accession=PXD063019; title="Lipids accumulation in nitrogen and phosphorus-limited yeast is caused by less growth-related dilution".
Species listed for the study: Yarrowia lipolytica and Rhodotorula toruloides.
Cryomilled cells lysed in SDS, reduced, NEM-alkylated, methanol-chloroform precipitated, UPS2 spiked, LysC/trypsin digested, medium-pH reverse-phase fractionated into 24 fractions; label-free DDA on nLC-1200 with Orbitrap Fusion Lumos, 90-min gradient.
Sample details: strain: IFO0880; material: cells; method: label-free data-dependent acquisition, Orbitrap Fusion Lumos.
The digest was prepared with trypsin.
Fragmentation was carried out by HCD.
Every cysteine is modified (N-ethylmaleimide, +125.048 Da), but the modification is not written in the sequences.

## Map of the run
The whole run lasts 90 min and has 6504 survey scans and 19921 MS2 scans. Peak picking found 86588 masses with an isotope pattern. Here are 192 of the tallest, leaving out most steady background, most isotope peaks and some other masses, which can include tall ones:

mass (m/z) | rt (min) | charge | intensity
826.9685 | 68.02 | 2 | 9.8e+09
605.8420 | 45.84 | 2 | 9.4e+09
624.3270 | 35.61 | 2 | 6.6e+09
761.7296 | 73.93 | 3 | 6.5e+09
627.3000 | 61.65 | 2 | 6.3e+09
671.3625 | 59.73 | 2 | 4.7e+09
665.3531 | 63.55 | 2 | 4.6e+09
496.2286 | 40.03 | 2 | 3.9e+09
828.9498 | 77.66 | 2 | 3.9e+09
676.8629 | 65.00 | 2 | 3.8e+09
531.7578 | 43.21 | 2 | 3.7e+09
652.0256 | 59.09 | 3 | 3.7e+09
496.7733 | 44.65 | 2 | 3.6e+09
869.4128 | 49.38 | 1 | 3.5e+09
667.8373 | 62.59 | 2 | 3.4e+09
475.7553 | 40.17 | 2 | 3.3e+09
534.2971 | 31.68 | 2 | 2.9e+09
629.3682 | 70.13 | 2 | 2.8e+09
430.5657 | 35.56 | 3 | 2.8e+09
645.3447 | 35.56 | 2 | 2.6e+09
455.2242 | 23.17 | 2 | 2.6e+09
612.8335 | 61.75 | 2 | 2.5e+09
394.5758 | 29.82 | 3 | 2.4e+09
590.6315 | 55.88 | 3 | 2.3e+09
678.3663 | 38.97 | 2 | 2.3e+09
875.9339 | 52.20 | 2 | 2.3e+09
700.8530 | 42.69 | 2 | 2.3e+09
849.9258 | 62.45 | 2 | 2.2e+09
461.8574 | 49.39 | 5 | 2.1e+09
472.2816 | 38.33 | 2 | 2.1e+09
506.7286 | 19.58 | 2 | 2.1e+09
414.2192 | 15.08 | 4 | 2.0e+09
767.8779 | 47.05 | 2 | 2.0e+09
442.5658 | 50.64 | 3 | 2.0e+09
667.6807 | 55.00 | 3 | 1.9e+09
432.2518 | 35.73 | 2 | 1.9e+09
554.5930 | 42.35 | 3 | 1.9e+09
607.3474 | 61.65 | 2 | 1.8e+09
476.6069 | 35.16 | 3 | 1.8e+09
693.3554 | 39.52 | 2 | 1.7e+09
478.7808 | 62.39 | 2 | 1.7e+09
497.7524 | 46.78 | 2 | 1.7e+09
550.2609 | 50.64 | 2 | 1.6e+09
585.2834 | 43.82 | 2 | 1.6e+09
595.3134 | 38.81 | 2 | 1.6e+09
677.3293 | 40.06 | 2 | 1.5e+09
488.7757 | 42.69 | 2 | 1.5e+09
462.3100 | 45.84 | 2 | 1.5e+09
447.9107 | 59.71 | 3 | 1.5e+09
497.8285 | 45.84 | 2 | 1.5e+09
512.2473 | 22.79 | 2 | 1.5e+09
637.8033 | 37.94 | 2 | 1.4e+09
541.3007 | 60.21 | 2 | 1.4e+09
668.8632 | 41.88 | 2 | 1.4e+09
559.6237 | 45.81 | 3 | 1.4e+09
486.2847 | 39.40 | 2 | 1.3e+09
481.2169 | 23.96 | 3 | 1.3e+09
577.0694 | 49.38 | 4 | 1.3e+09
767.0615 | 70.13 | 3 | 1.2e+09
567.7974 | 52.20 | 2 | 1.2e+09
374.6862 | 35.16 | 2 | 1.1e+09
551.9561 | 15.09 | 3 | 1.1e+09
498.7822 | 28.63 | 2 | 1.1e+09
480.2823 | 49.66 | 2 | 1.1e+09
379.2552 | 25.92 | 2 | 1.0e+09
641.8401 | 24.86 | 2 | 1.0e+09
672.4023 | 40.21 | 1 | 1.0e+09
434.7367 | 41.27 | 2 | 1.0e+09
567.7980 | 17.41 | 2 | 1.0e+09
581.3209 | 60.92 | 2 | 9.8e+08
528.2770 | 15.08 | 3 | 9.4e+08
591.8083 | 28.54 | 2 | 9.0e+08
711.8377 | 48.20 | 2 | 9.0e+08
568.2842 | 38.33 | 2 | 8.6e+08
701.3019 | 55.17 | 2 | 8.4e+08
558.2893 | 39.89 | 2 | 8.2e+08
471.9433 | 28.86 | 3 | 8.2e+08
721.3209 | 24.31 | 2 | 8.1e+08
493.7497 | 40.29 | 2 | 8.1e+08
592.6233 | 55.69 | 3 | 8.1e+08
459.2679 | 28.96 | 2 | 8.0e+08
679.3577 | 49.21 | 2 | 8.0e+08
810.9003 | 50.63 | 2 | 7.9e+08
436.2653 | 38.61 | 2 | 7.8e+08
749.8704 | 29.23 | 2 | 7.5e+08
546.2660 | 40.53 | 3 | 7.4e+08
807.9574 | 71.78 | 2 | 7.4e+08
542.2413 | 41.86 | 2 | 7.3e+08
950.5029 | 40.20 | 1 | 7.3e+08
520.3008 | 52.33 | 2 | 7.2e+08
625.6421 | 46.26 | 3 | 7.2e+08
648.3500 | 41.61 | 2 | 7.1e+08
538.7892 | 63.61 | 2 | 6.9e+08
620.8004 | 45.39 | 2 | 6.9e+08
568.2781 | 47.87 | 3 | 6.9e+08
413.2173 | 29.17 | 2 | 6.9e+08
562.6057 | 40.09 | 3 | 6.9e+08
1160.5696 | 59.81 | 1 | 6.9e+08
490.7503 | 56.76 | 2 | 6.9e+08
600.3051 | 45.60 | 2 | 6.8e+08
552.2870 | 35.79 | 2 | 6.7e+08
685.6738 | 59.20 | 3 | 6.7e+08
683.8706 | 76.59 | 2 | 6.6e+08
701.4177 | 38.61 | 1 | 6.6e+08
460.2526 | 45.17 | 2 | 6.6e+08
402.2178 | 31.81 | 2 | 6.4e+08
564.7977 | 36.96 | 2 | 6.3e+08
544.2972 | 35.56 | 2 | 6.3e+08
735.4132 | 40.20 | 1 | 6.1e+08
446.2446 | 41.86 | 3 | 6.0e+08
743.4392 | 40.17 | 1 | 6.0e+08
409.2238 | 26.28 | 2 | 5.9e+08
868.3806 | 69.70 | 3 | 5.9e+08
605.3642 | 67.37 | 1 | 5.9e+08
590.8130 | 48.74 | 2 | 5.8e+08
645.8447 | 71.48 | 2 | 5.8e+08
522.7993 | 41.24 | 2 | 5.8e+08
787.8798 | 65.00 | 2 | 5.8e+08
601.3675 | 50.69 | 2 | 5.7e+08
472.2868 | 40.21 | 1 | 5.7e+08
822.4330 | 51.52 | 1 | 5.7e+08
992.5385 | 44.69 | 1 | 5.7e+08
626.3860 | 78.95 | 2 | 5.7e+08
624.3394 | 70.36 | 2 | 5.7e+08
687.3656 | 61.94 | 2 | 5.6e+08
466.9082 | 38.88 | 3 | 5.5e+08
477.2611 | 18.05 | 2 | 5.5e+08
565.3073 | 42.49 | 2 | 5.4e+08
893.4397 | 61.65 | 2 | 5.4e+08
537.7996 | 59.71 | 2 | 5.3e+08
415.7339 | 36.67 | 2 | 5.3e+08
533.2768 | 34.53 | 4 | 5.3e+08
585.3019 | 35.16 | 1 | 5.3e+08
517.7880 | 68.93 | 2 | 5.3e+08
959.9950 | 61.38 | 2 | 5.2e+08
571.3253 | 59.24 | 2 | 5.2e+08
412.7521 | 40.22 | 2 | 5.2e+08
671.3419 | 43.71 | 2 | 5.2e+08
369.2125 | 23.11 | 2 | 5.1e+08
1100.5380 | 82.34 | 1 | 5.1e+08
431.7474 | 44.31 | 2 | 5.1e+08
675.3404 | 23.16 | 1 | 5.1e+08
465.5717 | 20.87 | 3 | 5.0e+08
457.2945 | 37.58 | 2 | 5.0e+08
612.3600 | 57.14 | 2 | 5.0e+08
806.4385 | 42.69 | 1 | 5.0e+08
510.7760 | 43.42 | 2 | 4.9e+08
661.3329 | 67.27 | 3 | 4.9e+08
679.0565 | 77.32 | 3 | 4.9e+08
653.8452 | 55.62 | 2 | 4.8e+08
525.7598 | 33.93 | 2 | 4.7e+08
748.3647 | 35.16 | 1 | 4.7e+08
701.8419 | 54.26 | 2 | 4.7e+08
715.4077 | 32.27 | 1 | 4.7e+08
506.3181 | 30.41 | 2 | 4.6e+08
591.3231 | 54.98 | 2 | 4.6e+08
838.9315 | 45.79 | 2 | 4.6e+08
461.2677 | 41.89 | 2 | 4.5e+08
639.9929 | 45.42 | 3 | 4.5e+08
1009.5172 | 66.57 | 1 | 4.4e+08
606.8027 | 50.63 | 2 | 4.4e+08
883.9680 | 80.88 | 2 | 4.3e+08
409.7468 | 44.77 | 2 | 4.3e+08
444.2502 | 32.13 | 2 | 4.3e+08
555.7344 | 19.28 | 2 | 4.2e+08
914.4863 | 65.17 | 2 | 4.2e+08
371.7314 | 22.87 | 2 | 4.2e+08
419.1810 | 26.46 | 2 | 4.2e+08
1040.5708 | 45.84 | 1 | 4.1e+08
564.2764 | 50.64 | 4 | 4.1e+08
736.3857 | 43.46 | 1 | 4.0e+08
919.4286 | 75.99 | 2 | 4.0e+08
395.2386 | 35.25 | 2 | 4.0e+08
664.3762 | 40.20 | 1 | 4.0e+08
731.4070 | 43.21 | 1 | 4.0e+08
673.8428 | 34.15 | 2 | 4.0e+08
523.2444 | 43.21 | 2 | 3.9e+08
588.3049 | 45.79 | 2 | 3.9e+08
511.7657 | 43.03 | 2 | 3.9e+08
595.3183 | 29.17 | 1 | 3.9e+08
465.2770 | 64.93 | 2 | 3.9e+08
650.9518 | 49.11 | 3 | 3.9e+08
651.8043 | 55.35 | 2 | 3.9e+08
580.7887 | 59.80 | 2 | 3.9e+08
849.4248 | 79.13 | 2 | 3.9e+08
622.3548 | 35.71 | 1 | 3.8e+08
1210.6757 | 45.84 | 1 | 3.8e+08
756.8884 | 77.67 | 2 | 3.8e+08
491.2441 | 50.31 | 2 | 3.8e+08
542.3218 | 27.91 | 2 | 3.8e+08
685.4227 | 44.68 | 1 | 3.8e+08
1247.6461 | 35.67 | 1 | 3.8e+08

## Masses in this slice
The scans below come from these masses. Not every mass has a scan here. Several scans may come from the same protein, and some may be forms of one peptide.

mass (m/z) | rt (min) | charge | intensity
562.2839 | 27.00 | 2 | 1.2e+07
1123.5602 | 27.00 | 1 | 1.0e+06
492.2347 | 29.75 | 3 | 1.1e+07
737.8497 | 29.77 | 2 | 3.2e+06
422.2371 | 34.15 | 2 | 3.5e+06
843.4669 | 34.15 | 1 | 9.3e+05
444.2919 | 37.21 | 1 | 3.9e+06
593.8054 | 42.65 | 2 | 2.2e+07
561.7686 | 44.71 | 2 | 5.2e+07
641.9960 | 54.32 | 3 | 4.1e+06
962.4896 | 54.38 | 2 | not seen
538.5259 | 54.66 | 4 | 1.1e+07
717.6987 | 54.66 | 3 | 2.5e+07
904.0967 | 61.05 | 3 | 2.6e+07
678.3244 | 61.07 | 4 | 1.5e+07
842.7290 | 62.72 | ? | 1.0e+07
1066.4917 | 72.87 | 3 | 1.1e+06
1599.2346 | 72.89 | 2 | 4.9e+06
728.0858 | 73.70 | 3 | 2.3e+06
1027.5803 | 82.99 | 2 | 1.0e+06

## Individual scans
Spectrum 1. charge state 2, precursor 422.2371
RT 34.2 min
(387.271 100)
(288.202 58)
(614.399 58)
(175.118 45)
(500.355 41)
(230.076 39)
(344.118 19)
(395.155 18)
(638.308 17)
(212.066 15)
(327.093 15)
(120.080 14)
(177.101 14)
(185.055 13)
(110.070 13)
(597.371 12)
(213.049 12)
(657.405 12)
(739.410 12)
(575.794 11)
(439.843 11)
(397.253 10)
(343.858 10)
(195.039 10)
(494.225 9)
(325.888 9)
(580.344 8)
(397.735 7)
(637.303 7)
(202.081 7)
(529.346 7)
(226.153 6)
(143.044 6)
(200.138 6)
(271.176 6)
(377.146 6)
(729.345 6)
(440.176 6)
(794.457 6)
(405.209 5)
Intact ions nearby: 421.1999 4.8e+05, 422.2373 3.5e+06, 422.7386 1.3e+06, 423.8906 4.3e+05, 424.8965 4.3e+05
Interpretation: DNNIVIR
Match confidence: probable
Interpreted peaks:
175.118 y1+
202.081 a2+
212.066 b2-H2O+
213.049 b2-NH3+
230.076 b2+
271.176 y2-NH3+
288.202 y2+
327.093 b3-NH3+
344.118 b3+
387.271 y3+
440.176 b4-NH3+
500.355 y4+
597.371 y5-NH3+
614.399 y5+

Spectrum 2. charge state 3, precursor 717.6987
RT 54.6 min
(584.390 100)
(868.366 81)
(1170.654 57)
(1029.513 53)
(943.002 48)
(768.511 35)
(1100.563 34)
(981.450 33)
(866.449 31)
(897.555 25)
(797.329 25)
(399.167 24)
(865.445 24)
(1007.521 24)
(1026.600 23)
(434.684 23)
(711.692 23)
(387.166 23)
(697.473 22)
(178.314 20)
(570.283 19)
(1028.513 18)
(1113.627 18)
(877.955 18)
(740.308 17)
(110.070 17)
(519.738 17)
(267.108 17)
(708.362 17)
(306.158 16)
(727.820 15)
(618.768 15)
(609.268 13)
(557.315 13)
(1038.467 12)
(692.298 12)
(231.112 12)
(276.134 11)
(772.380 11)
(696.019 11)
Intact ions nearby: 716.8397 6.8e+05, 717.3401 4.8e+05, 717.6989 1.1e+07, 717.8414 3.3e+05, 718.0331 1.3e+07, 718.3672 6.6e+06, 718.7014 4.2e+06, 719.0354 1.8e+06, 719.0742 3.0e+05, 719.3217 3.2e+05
Interpretation: HEAAEAMGAIGSEEALPALRK
Match confidence: confident
Interpreted peaks:
110.070 immonium H
267.108 b2+
399.167 b8++
434.684 b9++
519.738 b11++
557.315 y10++
584.390 y5+
609.268 b6+
618.768 b13-H2O++
692.298 b14++
697.473 y6+
711.692 precursor-H2O+++
727.820 b15++
740.308 b7+
768.511 y7+
797.329 b8+
868.366 b9+
897.555 y8+
943.002 y19++
981.450 b10+
1007.521 y20++
1026.600 y9+
1038.467 b11+
1113.627 y10+
1170.654 y11+

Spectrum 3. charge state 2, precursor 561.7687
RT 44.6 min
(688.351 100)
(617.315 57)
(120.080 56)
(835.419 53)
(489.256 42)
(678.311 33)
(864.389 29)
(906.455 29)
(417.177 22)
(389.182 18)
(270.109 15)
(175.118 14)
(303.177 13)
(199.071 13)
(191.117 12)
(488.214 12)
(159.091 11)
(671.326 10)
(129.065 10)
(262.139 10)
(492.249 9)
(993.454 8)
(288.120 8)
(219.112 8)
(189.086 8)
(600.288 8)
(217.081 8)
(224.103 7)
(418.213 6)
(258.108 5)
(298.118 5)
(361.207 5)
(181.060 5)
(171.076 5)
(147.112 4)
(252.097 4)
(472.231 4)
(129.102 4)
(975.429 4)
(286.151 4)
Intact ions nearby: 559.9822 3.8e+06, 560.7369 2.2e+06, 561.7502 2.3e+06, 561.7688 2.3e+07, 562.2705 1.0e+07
Interpretation: ESAFAQWQR
Match confidence: confident
Interpreted peaks:
120.080 immonium F
159.091 immonium W
175.118 y1+
189.086 a2+
191.117 AF-CO internal
199.071 b2-H2O+
217.081 b2+
219.112 AF internal
270.109 b3-H2O+
286.151 y2-NH3+
288.120 b3+
303.177 y2+
417.177 b4-H2O+
418.213 y6++
472.231 y3-NH3+
488.214 b5-H2O+
489.256 y3+
600.288 y4-NH3+
617.315 y4+
671.326 y5-NH3+
688.351 y5+
835.419 y6+
906.455 y7+
Likely interfering peptide: GAEWGEMVDK, 2+, precursor 561.25. Ions: b2+ 129.065, y1+ 147.112, b3+ 258.108, y2+ 262.139, y3+ 361.207, y4+ 492.249, y6+ 678.311, y7+ 864.389

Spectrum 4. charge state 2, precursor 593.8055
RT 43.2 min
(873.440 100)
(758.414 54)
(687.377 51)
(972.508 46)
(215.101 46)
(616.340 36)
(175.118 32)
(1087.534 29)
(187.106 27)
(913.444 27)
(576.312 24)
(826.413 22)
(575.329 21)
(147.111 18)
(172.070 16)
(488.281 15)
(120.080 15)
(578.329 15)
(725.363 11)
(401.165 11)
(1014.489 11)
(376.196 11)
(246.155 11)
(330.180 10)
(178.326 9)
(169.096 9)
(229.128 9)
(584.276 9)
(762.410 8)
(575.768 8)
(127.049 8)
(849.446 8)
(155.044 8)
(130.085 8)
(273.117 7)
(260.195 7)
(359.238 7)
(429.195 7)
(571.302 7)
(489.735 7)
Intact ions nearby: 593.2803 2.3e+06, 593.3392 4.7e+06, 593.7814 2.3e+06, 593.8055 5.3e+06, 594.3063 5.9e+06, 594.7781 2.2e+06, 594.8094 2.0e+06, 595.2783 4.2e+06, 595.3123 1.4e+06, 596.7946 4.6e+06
Interpretation: VDVDAAQEIAR
Match confidence: confident
Interpreted peaks:
175.118 y1+
187.106 a2+
215.101 b2+
229.128 y2-NH3+
246.155 y2+
359.238 y3+
401.165 DVDA internal
429.195 b4+
488.281 y4+
616.340 y5+
687.377 y6+
758.414 y7+
873.440 y8+
972.508 y9+
1087.534 y10+
Likely interfering peptide: GNTSTM(+15.99)GNFIK, 2+, precursor 593.28. Ions: y1+ 147.111, b2+ 172.070, y2+ 260.195, b3+ 273.117, y5+ 578.329, y6+ 725.363, y7+ 826.413, y8+ 913.444, y9+ 1014.489

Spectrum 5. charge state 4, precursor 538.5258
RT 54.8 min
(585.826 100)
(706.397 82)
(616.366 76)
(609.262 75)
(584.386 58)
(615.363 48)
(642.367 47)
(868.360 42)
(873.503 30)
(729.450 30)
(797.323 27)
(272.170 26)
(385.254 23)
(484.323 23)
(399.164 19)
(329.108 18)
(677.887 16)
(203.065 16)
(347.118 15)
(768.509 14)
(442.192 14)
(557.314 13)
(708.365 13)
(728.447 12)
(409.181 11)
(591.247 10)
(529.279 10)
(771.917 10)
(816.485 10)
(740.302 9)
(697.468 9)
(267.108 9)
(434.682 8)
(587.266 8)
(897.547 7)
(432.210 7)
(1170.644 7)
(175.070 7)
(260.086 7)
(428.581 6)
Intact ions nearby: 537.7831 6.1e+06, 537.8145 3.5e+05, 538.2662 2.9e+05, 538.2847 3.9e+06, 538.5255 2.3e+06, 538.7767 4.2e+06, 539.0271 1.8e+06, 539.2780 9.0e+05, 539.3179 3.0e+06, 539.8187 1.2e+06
The same neutral mass as scan 2, in a different charge state and at about the same time. Shared peaks include scan 2's b9+, b9++, y5+, y6+, y7+, y8+, y10++ and y11+.
Interpretation: HEAAEAMGAIGSEEALPALRK
Match confidence: confident
Interpreted peaks:
267.108 b2+
399.164 b8++
409.181 b4+
428.581 y12+++
434.682 b9++
557.314 y10++
584.386 y5+
585.826 y11++
591.247 b6-H2O+
609.262 b6+
642.367 y12++
677.887 y13++
697.468 y6+
706.397 y14++
740.302 b7+
768.509 y7+
771.917 y15++
797.323 b8+
868.360 b9+
897.547 y8+
1170.644 y11+

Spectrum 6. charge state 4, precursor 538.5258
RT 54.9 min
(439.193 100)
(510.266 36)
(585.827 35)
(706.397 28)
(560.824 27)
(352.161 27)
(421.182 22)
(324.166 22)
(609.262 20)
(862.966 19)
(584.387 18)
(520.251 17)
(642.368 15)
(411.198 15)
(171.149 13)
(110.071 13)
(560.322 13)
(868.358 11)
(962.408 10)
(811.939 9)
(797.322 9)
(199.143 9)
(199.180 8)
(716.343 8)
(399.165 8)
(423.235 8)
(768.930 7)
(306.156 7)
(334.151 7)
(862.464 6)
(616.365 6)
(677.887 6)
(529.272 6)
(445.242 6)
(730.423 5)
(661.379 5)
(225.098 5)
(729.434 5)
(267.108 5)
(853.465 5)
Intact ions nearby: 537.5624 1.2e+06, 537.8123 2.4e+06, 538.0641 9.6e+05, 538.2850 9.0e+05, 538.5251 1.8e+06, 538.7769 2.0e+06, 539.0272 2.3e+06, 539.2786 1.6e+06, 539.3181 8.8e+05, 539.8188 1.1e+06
The same precursor as scan 5 and at about the same time. The peaks in common include that scan's b8+, b8++, b9+, y5+, y11++, y12++, y13++ and y14++.
Interpretation: HEAAEAMGAIGSEEALPALRK
Match confidence: probable
Interpreted peaks:
110.071 immonium H
267.108 b2+
399.165 b8++
584.387 y5+
585.827 y11++
609.262 b6+
642.368 y12++
677.887 y13++
706.397 y14++
797.322 b8+
868.358 b9+

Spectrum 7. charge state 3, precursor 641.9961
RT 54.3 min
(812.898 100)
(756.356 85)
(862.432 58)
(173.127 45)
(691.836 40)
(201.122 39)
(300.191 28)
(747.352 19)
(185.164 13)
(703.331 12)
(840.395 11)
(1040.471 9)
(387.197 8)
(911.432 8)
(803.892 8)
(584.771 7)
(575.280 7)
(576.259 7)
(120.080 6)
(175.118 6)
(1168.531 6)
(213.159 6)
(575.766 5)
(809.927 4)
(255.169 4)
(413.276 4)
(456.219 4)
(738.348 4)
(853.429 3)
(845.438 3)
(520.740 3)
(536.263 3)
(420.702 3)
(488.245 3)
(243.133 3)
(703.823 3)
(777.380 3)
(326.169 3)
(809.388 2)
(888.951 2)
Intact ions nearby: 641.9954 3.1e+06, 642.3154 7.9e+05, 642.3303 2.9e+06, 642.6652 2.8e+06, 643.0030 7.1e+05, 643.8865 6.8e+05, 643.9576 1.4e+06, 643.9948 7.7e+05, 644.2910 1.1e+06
Interpretation: SLVIETLQEAHQSTPDR
Match confidence: confident
Interpreted peaks:
173.127 a2+
175.118 y1+
185.164 LV-CO internal
201.122 b2+
213.159 LV internal
243.133 IE internal
300.191 b3+
387.197 y3+
413.276 b4+
420.702 y7++
456.219 y8++
488.245 y4+
520.740 y9++
575.280 y5+
575.766 y10-H2O++
576.259 y10-NH3++
584.771 y10++
691.836 y12++
703.331 y6+
747.352 y13-H2O++
756.356 y13++
803.892 y14-H2O++
812.898 y14++
840.395 y7+
853.429 y15-H2O++
862.432 y15++
911.432 y8+
1040.471 y9+
1168.531 y10+

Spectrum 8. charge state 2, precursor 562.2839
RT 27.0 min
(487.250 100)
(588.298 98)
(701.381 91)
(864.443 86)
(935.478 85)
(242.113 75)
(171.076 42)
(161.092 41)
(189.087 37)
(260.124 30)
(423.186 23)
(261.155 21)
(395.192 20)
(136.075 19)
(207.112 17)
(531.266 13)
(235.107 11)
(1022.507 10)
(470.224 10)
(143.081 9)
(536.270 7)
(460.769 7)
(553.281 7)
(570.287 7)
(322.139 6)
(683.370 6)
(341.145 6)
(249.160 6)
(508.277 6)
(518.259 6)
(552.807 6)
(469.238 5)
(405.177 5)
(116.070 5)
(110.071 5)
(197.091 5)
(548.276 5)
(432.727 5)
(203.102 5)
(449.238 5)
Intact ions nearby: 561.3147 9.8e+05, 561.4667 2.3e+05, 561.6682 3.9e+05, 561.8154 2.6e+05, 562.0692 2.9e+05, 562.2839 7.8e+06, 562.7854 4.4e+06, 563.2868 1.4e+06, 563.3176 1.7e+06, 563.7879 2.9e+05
Interpretation: TSAYITPENK
Match confidence: confident
Interpreted peaks:
136.075 immonium Y
161.092 a2+
171.076 b2-H2O+
189.087 b2+
207.112 AY-CO internal
235.107 AY internal
242.113 b3-H2O+
260.124 b3+
261.155 y2+
322.139 SAY internal
341.145 PEN internal
395.192 a4+
405.177 b4-H2O+
423.186 b4+
432.727 y7++
449.238 AYIT internal
469.238 y4-H2O+
470.224 y4-NH3+
487.250 y4+
508.277 a5+
518.259 b5-H2O+
536.270 b5+
553.281 precursor-H2O++
570.287 y5-H2O+
588.298 y5+
683.370 y6-H2O+
701.381 y6+
864.443 y7+
935.478 y8+
1022.507 y9+

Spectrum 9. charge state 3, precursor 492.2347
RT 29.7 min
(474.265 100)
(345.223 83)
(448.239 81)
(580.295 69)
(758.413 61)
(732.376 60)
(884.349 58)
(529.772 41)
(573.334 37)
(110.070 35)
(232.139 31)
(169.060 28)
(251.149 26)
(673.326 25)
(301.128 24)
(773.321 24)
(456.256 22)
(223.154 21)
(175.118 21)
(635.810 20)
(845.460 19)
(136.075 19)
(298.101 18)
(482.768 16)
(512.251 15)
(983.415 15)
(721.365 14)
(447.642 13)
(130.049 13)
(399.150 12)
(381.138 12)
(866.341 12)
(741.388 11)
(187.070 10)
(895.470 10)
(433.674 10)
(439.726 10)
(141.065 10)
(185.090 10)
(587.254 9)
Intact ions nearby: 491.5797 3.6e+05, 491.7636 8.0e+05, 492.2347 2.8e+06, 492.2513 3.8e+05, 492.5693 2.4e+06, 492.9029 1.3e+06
Interpretation: EGETYHGQVEIGR
Match confidence: confident
Interpreted peaks:
110.070 immonium H
136.075 immonium Y
169.060 b2-H2O+
175.118 y1+
187.070 b2+
232.139 y2+
298.101 b3-H2O+
301.128 YH internal
345.223 y3+
399.150 b4-H2O+
439.726 y8-NH3++
448.239 y8++
456.256 y4-H2O+
474.265 y4+
529.772 y9++
573.334 y5+
580.295 y10++
635.810 y11-H2O++
673.326 y12++
741.388 y7-NH3+
758.413 y7+
884.349 b8-H2O+
895.470 y8+
983.415 b9-H2O+

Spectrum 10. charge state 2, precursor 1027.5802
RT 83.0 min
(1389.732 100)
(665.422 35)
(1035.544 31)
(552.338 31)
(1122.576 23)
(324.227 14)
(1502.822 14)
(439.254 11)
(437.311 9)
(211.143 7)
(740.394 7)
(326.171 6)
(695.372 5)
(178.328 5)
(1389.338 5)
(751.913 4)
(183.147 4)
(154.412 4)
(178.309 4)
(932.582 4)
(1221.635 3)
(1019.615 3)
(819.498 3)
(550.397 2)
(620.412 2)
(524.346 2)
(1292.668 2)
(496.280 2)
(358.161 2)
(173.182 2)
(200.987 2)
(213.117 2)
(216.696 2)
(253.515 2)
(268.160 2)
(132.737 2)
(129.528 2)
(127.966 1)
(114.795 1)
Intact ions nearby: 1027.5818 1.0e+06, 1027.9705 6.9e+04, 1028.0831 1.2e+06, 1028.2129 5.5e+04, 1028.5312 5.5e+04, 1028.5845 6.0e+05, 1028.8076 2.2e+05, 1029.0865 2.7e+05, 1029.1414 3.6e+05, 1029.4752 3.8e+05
Interpretation: LDPLLLPAVSPPTPSNPTPK
Match confidence: probable
Interpreted peaks:
183.147 PL-CO internal
211.143 PL internal
324.227 PLL internal
326.171 b3+
437.311 PLLL internal
439.254 b4+
524.346 a5+
552.338 b5+
665.422 b6+
695.372 y14++
740.394 y7+
751.913 y15++
932.582 b9+
1019.615 b10+
1035.544 y10+
1122.576 y11+
1221.635 y12+
1389.732 y14+
1502.822 y15+

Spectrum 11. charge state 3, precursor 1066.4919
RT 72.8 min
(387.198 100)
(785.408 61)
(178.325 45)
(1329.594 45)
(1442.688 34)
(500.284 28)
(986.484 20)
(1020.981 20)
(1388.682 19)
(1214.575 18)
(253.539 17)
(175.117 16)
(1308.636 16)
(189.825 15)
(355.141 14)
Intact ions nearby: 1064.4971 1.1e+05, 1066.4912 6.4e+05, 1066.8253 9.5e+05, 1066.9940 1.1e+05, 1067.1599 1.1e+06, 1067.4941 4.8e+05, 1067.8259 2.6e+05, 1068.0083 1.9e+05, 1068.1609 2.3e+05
Interpretation: QSNGPDESGPSTPMGSLILDNNSNPTSLPDR
Match confidence: probable
Interpreted peaks:
175.117 y1+
387.198 y3+
500.284 y4+
785.408 y7+
986.484 y9+
1214.575 y11+
1329.594 y12+
1442.688 y13+

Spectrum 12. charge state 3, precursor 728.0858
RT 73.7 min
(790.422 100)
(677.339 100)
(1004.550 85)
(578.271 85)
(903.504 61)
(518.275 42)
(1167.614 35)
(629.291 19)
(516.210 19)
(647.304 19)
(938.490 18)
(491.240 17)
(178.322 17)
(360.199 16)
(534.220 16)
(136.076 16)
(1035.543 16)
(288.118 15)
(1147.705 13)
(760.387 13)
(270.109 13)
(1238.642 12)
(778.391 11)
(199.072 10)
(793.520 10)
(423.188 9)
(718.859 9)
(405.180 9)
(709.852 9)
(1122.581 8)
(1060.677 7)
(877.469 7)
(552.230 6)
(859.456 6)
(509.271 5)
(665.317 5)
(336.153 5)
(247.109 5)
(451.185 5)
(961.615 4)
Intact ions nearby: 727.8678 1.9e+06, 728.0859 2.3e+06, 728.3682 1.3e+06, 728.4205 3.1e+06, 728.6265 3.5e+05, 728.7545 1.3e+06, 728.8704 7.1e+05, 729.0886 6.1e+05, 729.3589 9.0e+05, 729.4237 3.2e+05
Against scan 10, the neutral mass is about 128.09 Da heavier. The peaks in common include scan 10's y10+ and y11+. Shifted by that mass: that scan's b6+ to 793.520 (b7+ here), b9+ to 1060.677 (b10+ here), b10+ to 1147.705 (b11+ here).
Interpretation: KLDPLLLPAVSPPTPSNPTPK
Match confidence: probable
Interpreted peaks:
509.271 y10-H2O++
518.275 y10++
793.520 b7+
938.490 y9+
961.615 b9+
1035.543 y10+
1060.677 b10+
1122.581 y11+
1147.705 b11+

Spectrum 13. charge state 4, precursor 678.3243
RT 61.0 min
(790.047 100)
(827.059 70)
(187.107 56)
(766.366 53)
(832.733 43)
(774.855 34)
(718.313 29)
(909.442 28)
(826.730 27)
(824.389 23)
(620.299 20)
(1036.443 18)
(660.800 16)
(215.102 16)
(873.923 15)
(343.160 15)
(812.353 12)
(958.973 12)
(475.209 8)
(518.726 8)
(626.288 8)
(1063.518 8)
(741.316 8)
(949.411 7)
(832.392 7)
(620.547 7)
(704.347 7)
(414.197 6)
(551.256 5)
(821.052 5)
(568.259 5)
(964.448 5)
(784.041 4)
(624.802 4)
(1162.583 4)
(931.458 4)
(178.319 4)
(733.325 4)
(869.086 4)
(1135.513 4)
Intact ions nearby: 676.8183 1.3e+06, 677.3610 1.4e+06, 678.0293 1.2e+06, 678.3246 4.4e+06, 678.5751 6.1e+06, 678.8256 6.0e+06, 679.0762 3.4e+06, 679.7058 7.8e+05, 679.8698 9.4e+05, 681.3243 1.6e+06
Interpretation: DVQAGEGHVAVVLDNAVSHADGSSYGR
Match confidence: confident
Interpreted peaks:
187.107 a2+
215.102 b2+
343.160 b3+
414.197 b4+
475.209 y9++
518.726 y10++
551.256 y5-H2O+
568.259 y11++
624.802 y25++++
626.288 y6+
660.800 y13++
704.347 y21+++
718.313 y14++
741.316 y7+
766.366 y23+++
774.855 y15++
790.047 y24+++
812.353 y8+
824.389 y16++
827.059 b25+++
832.733 y25+++
873.923 y17++
909.442 y18++
949.411 y9+
958.973 y19++
964.448 b10+
1036.443 y10+
1063.518 b11+
1135.513 y11+
1162.583 b12+

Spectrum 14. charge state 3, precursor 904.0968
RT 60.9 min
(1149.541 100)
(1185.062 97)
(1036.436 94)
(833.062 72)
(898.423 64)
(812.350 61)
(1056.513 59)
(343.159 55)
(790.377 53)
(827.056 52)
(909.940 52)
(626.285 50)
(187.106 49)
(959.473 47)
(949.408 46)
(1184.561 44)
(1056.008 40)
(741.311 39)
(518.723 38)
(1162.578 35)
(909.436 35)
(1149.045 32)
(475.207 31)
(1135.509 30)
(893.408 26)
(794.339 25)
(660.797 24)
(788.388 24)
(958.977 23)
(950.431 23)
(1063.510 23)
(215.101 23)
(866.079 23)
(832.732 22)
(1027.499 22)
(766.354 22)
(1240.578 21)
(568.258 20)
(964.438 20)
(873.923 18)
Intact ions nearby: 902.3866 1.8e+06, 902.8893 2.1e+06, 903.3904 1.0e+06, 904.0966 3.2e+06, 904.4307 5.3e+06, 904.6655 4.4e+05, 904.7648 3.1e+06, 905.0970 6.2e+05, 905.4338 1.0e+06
Same neutral mass as scan 13, in a different charge state and at about the same time. Recurring here: scan 13's y10++, y11+, y11++, y13++, y17++, y18++, y19++ and y25+++.
Interpretation: DVQAGEGHVAVVLDNAVSHADGSSYGR
Match confidence: confident
Interpreted peaks:
187.106 a2+
215.101 b2+
343.159 b3+
475.207 y9++
518.723 y10++
568.258 y11++
626.285 y6+
660.797 y13++
741.311 y7+
788.388 b16++
794.339 b8+
812.350 y8+
832.732 y25+++
873.923 y17++
893.408 b9+
898.423 precursor-NH3+++
909.436 y18++
909.940 y18++ 13C
949.408 y9+
958.977 y19++
959.473 y19++ 13C
964.438 b10+
1027.499 y20++
1036.436 y10+
1056.008 y21++
1056.513 y21++ 13C
1063.510 b11+
1135.509 y11+
1149.045 y23++
1149.541 b24-H2O++
1162.578 b12+
1184.561 y24++
1185.062 y24++ 13C

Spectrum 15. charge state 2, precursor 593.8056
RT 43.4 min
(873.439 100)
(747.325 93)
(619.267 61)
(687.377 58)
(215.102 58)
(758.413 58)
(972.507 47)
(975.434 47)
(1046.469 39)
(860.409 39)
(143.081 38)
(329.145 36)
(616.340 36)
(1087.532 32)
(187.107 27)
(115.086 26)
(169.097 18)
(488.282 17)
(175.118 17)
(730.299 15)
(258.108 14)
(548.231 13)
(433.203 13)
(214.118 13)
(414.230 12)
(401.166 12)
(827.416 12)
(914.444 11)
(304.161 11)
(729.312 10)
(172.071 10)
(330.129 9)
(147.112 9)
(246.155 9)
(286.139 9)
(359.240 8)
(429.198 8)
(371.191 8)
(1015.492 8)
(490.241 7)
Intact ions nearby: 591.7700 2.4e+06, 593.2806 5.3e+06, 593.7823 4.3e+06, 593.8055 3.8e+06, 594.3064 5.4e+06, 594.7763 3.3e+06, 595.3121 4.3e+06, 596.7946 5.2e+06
The same precursor as scan 4 and at about the same time. Recurring here: scan 4's y3+, y4+, y5+, y6+, y7+, y8+, y9+ and y10+.
Interpretation: VDVDAAQEIAR
Match confidence: confident
Interpreted peaks:
115.086 AA-CO internal
143.081 AA internal
175.118 y1+
187.107 a2+
215.102 b2+
246.155 y2+
258.108 QE internal
286.139 VDA internal
329.145 AQE internal
330.129 DVD internal
359.240 y3+
371.191 QEI internal
401.166 DVDA internal
429.198 b4+
488.282 y4+
616.340 y5+
687.377 y6+
758.413 y7+
873.439 y8+
972.507 y9+
1087.532 y10+

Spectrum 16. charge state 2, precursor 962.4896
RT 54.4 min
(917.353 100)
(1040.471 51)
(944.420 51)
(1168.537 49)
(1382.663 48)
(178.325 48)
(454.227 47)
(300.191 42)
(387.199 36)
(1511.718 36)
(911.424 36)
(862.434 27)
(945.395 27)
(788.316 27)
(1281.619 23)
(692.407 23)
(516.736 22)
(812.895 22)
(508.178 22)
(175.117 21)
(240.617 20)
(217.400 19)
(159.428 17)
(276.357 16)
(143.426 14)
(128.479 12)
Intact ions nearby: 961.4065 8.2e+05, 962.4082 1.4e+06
Same neutral mass as scan 7, in a different charge state and at about the same time. Shared peaks include scan 7's b3+, y1+, y3+, y8+, y9+, y10+, y14++ and y15++.
Interpretation: SLVIETLQEAHQSTPDR
Match confidence: confident
Interpreted peaks:
175.117 y1+
300.191 b3+
387.199 y3+
812.895 y14++
862.434 y15++
911.424 y8+
1040.471 y9+
1168.537 y10+
1281.619 y11+
1382.663 y12+
1511.718 y13+

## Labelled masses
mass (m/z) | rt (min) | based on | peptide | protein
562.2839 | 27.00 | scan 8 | TSAYITPENK | Thioredoxin (A0A511KGX9)
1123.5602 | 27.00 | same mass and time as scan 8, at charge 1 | TSAYITPENK | Thioredoxin (A0A511KGX9)
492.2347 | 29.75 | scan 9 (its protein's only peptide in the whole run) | EGETYHGQVEIGR | 4-hydroxy-3-methoxy-5-polyprenylbenzoate decarboxylase (A0A0K3CKZ8) (rests on one peptide)
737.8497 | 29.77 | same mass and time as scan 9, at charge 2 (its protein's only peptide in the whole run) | EGETYHGQVEIGR | 4-hydroxy-3-methoxy-5-polyprenylbenzoate decarboxylase (A0A0K3CKZ8) (rests on one peptide)
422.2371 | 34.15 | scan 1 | DNNIVIR | RHTO0S02e07844g1_1 (A0A061AND7)
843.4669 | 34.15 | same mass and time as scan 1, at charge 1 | DNNIVIR | RHTO0S02e07844g1_1 (A0A061AND7)
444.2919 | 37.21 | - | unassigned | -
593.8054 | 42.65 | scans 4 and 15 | VDVDAAQEIAR | Thioredoxin (A0A511KGX9)
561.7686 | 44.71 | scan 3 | ESAFAQWQR | RHTO0S02e07844g1_1 (A0A061AND7)
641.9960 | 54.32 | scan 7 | SLVIETLQEAHQSTPDR | RHTO0S02e07844g1_1 (A0A061AND7)
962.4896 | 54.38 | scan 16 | SLVIETLQEAHQSTPDR | RHTO0S02e07844g1_1 (A0A061AND7)
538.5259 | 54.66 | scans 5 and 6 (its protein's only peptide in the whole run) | HEAAEAMGAIGSEEALPALRK | Deoxyhypusine hydroxylase (A0A0K3C5X8) (rests on one peptide)
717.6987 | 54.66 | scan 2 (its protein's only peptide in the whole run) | HEAAEAMGAIGSEEALPALRK | Deoxyhypusine hydroxylase (A0A0K3C5X8) (rests on one peptide)
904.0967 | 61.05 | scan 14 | DVQAGEGHVAVVLDNAVSHADGSSYGR | BY PROTMAP: gi|472587499|gb|EMS24995.1| mitochondrial protein [Rhodosporidium toruloides NP11] gi|647398548|emb|CDR42565.1| RHTO0S07e01288g1_1 [Rhodosporidium toruloides] (A0A0K3CNI4)
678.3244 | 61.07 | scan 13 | DVQAGEGHVAVVLDNAVSHADGSSYGR | BY PROTMAP: gi|472587499|gb|EMS24995.1| mitochondrial protein [Rhodosporidium toruloides NP11] gi|647398548|emb|CDR42565.1| RHTO0S07e01288g1_1 [Rhodosporidium toruloides] (A0A0K3CNI4)
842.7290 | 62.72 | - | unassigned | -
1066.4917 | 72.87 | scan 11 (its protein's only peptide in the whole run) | QSNGPDESGPSTPMGSLILDNNSNPTSLPDR | Pyrroline-5-carboxylate reductase (A0A2T0AEI1) (rests on one peptide)
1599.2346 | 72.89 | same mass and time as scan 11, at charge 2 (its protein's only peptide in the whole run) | QSNGPDESGPSTPMGSLILDNNSNPTSLPDR | Pyrroline-5-carboxylate reductase (A0A2T0AEI1) (rests on one peptide)
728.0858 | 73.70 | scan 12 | KLDPLLLPAVSPPTPSNPTPK | BY PROTMAP: gi|472587499|gb|EMS24995.1| mitochondrial protein [Rhodosporidium toruloides NP11] gi|647398548|emb|CDR42565.1| RHTO0S07e01288g1_1 [Rhodosporidium toruloides] (A0A0K3CNI4)
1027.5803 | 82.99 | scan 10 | LDPLLLPAVSPPTPSNPTPK | BY PROTMAP: gi|472587499|gb|EMS24995.1| mitochondrial protein [Rhodosporidium toruloides NP11] gi|647398548|emb|CDR42565.1| RHTO0S07e01288g1_1 [Rhodosporidium toruloides] (A0A0K3CNI4)

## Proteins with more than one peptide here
- Scans 1, 3, 7 and 16: 3 peptides of RHTO0S02e07844g1_1 (RHTO0S_02e07844g, A0A061AND7). These scans cover residues 43-59 and 103-118 of its 120 residues.
- Scans 4, 8 and 15: 2 peptides of Thioredoxin (Rt10032_c08g3645, A0A511KGX9). These scans cover residues 59-69 and 766-775 of its 961 residues.
- Scans 10, 12, 13 and 14: 3 peptides of BY PROTMAP: gi|472587499|gb|EMS24995.1| mitochondrial protein [Rhodosporidium toruloides NP11] gi|647398548|emb|CDR42565.1| RHTO0S07e01288g1_1 [Rhodosporidium toruloides] (FGENESH: predicted gene_12.51, A0A0K3CNI4). These scans cover residues 335-355 and 549-575 of its 687 residues.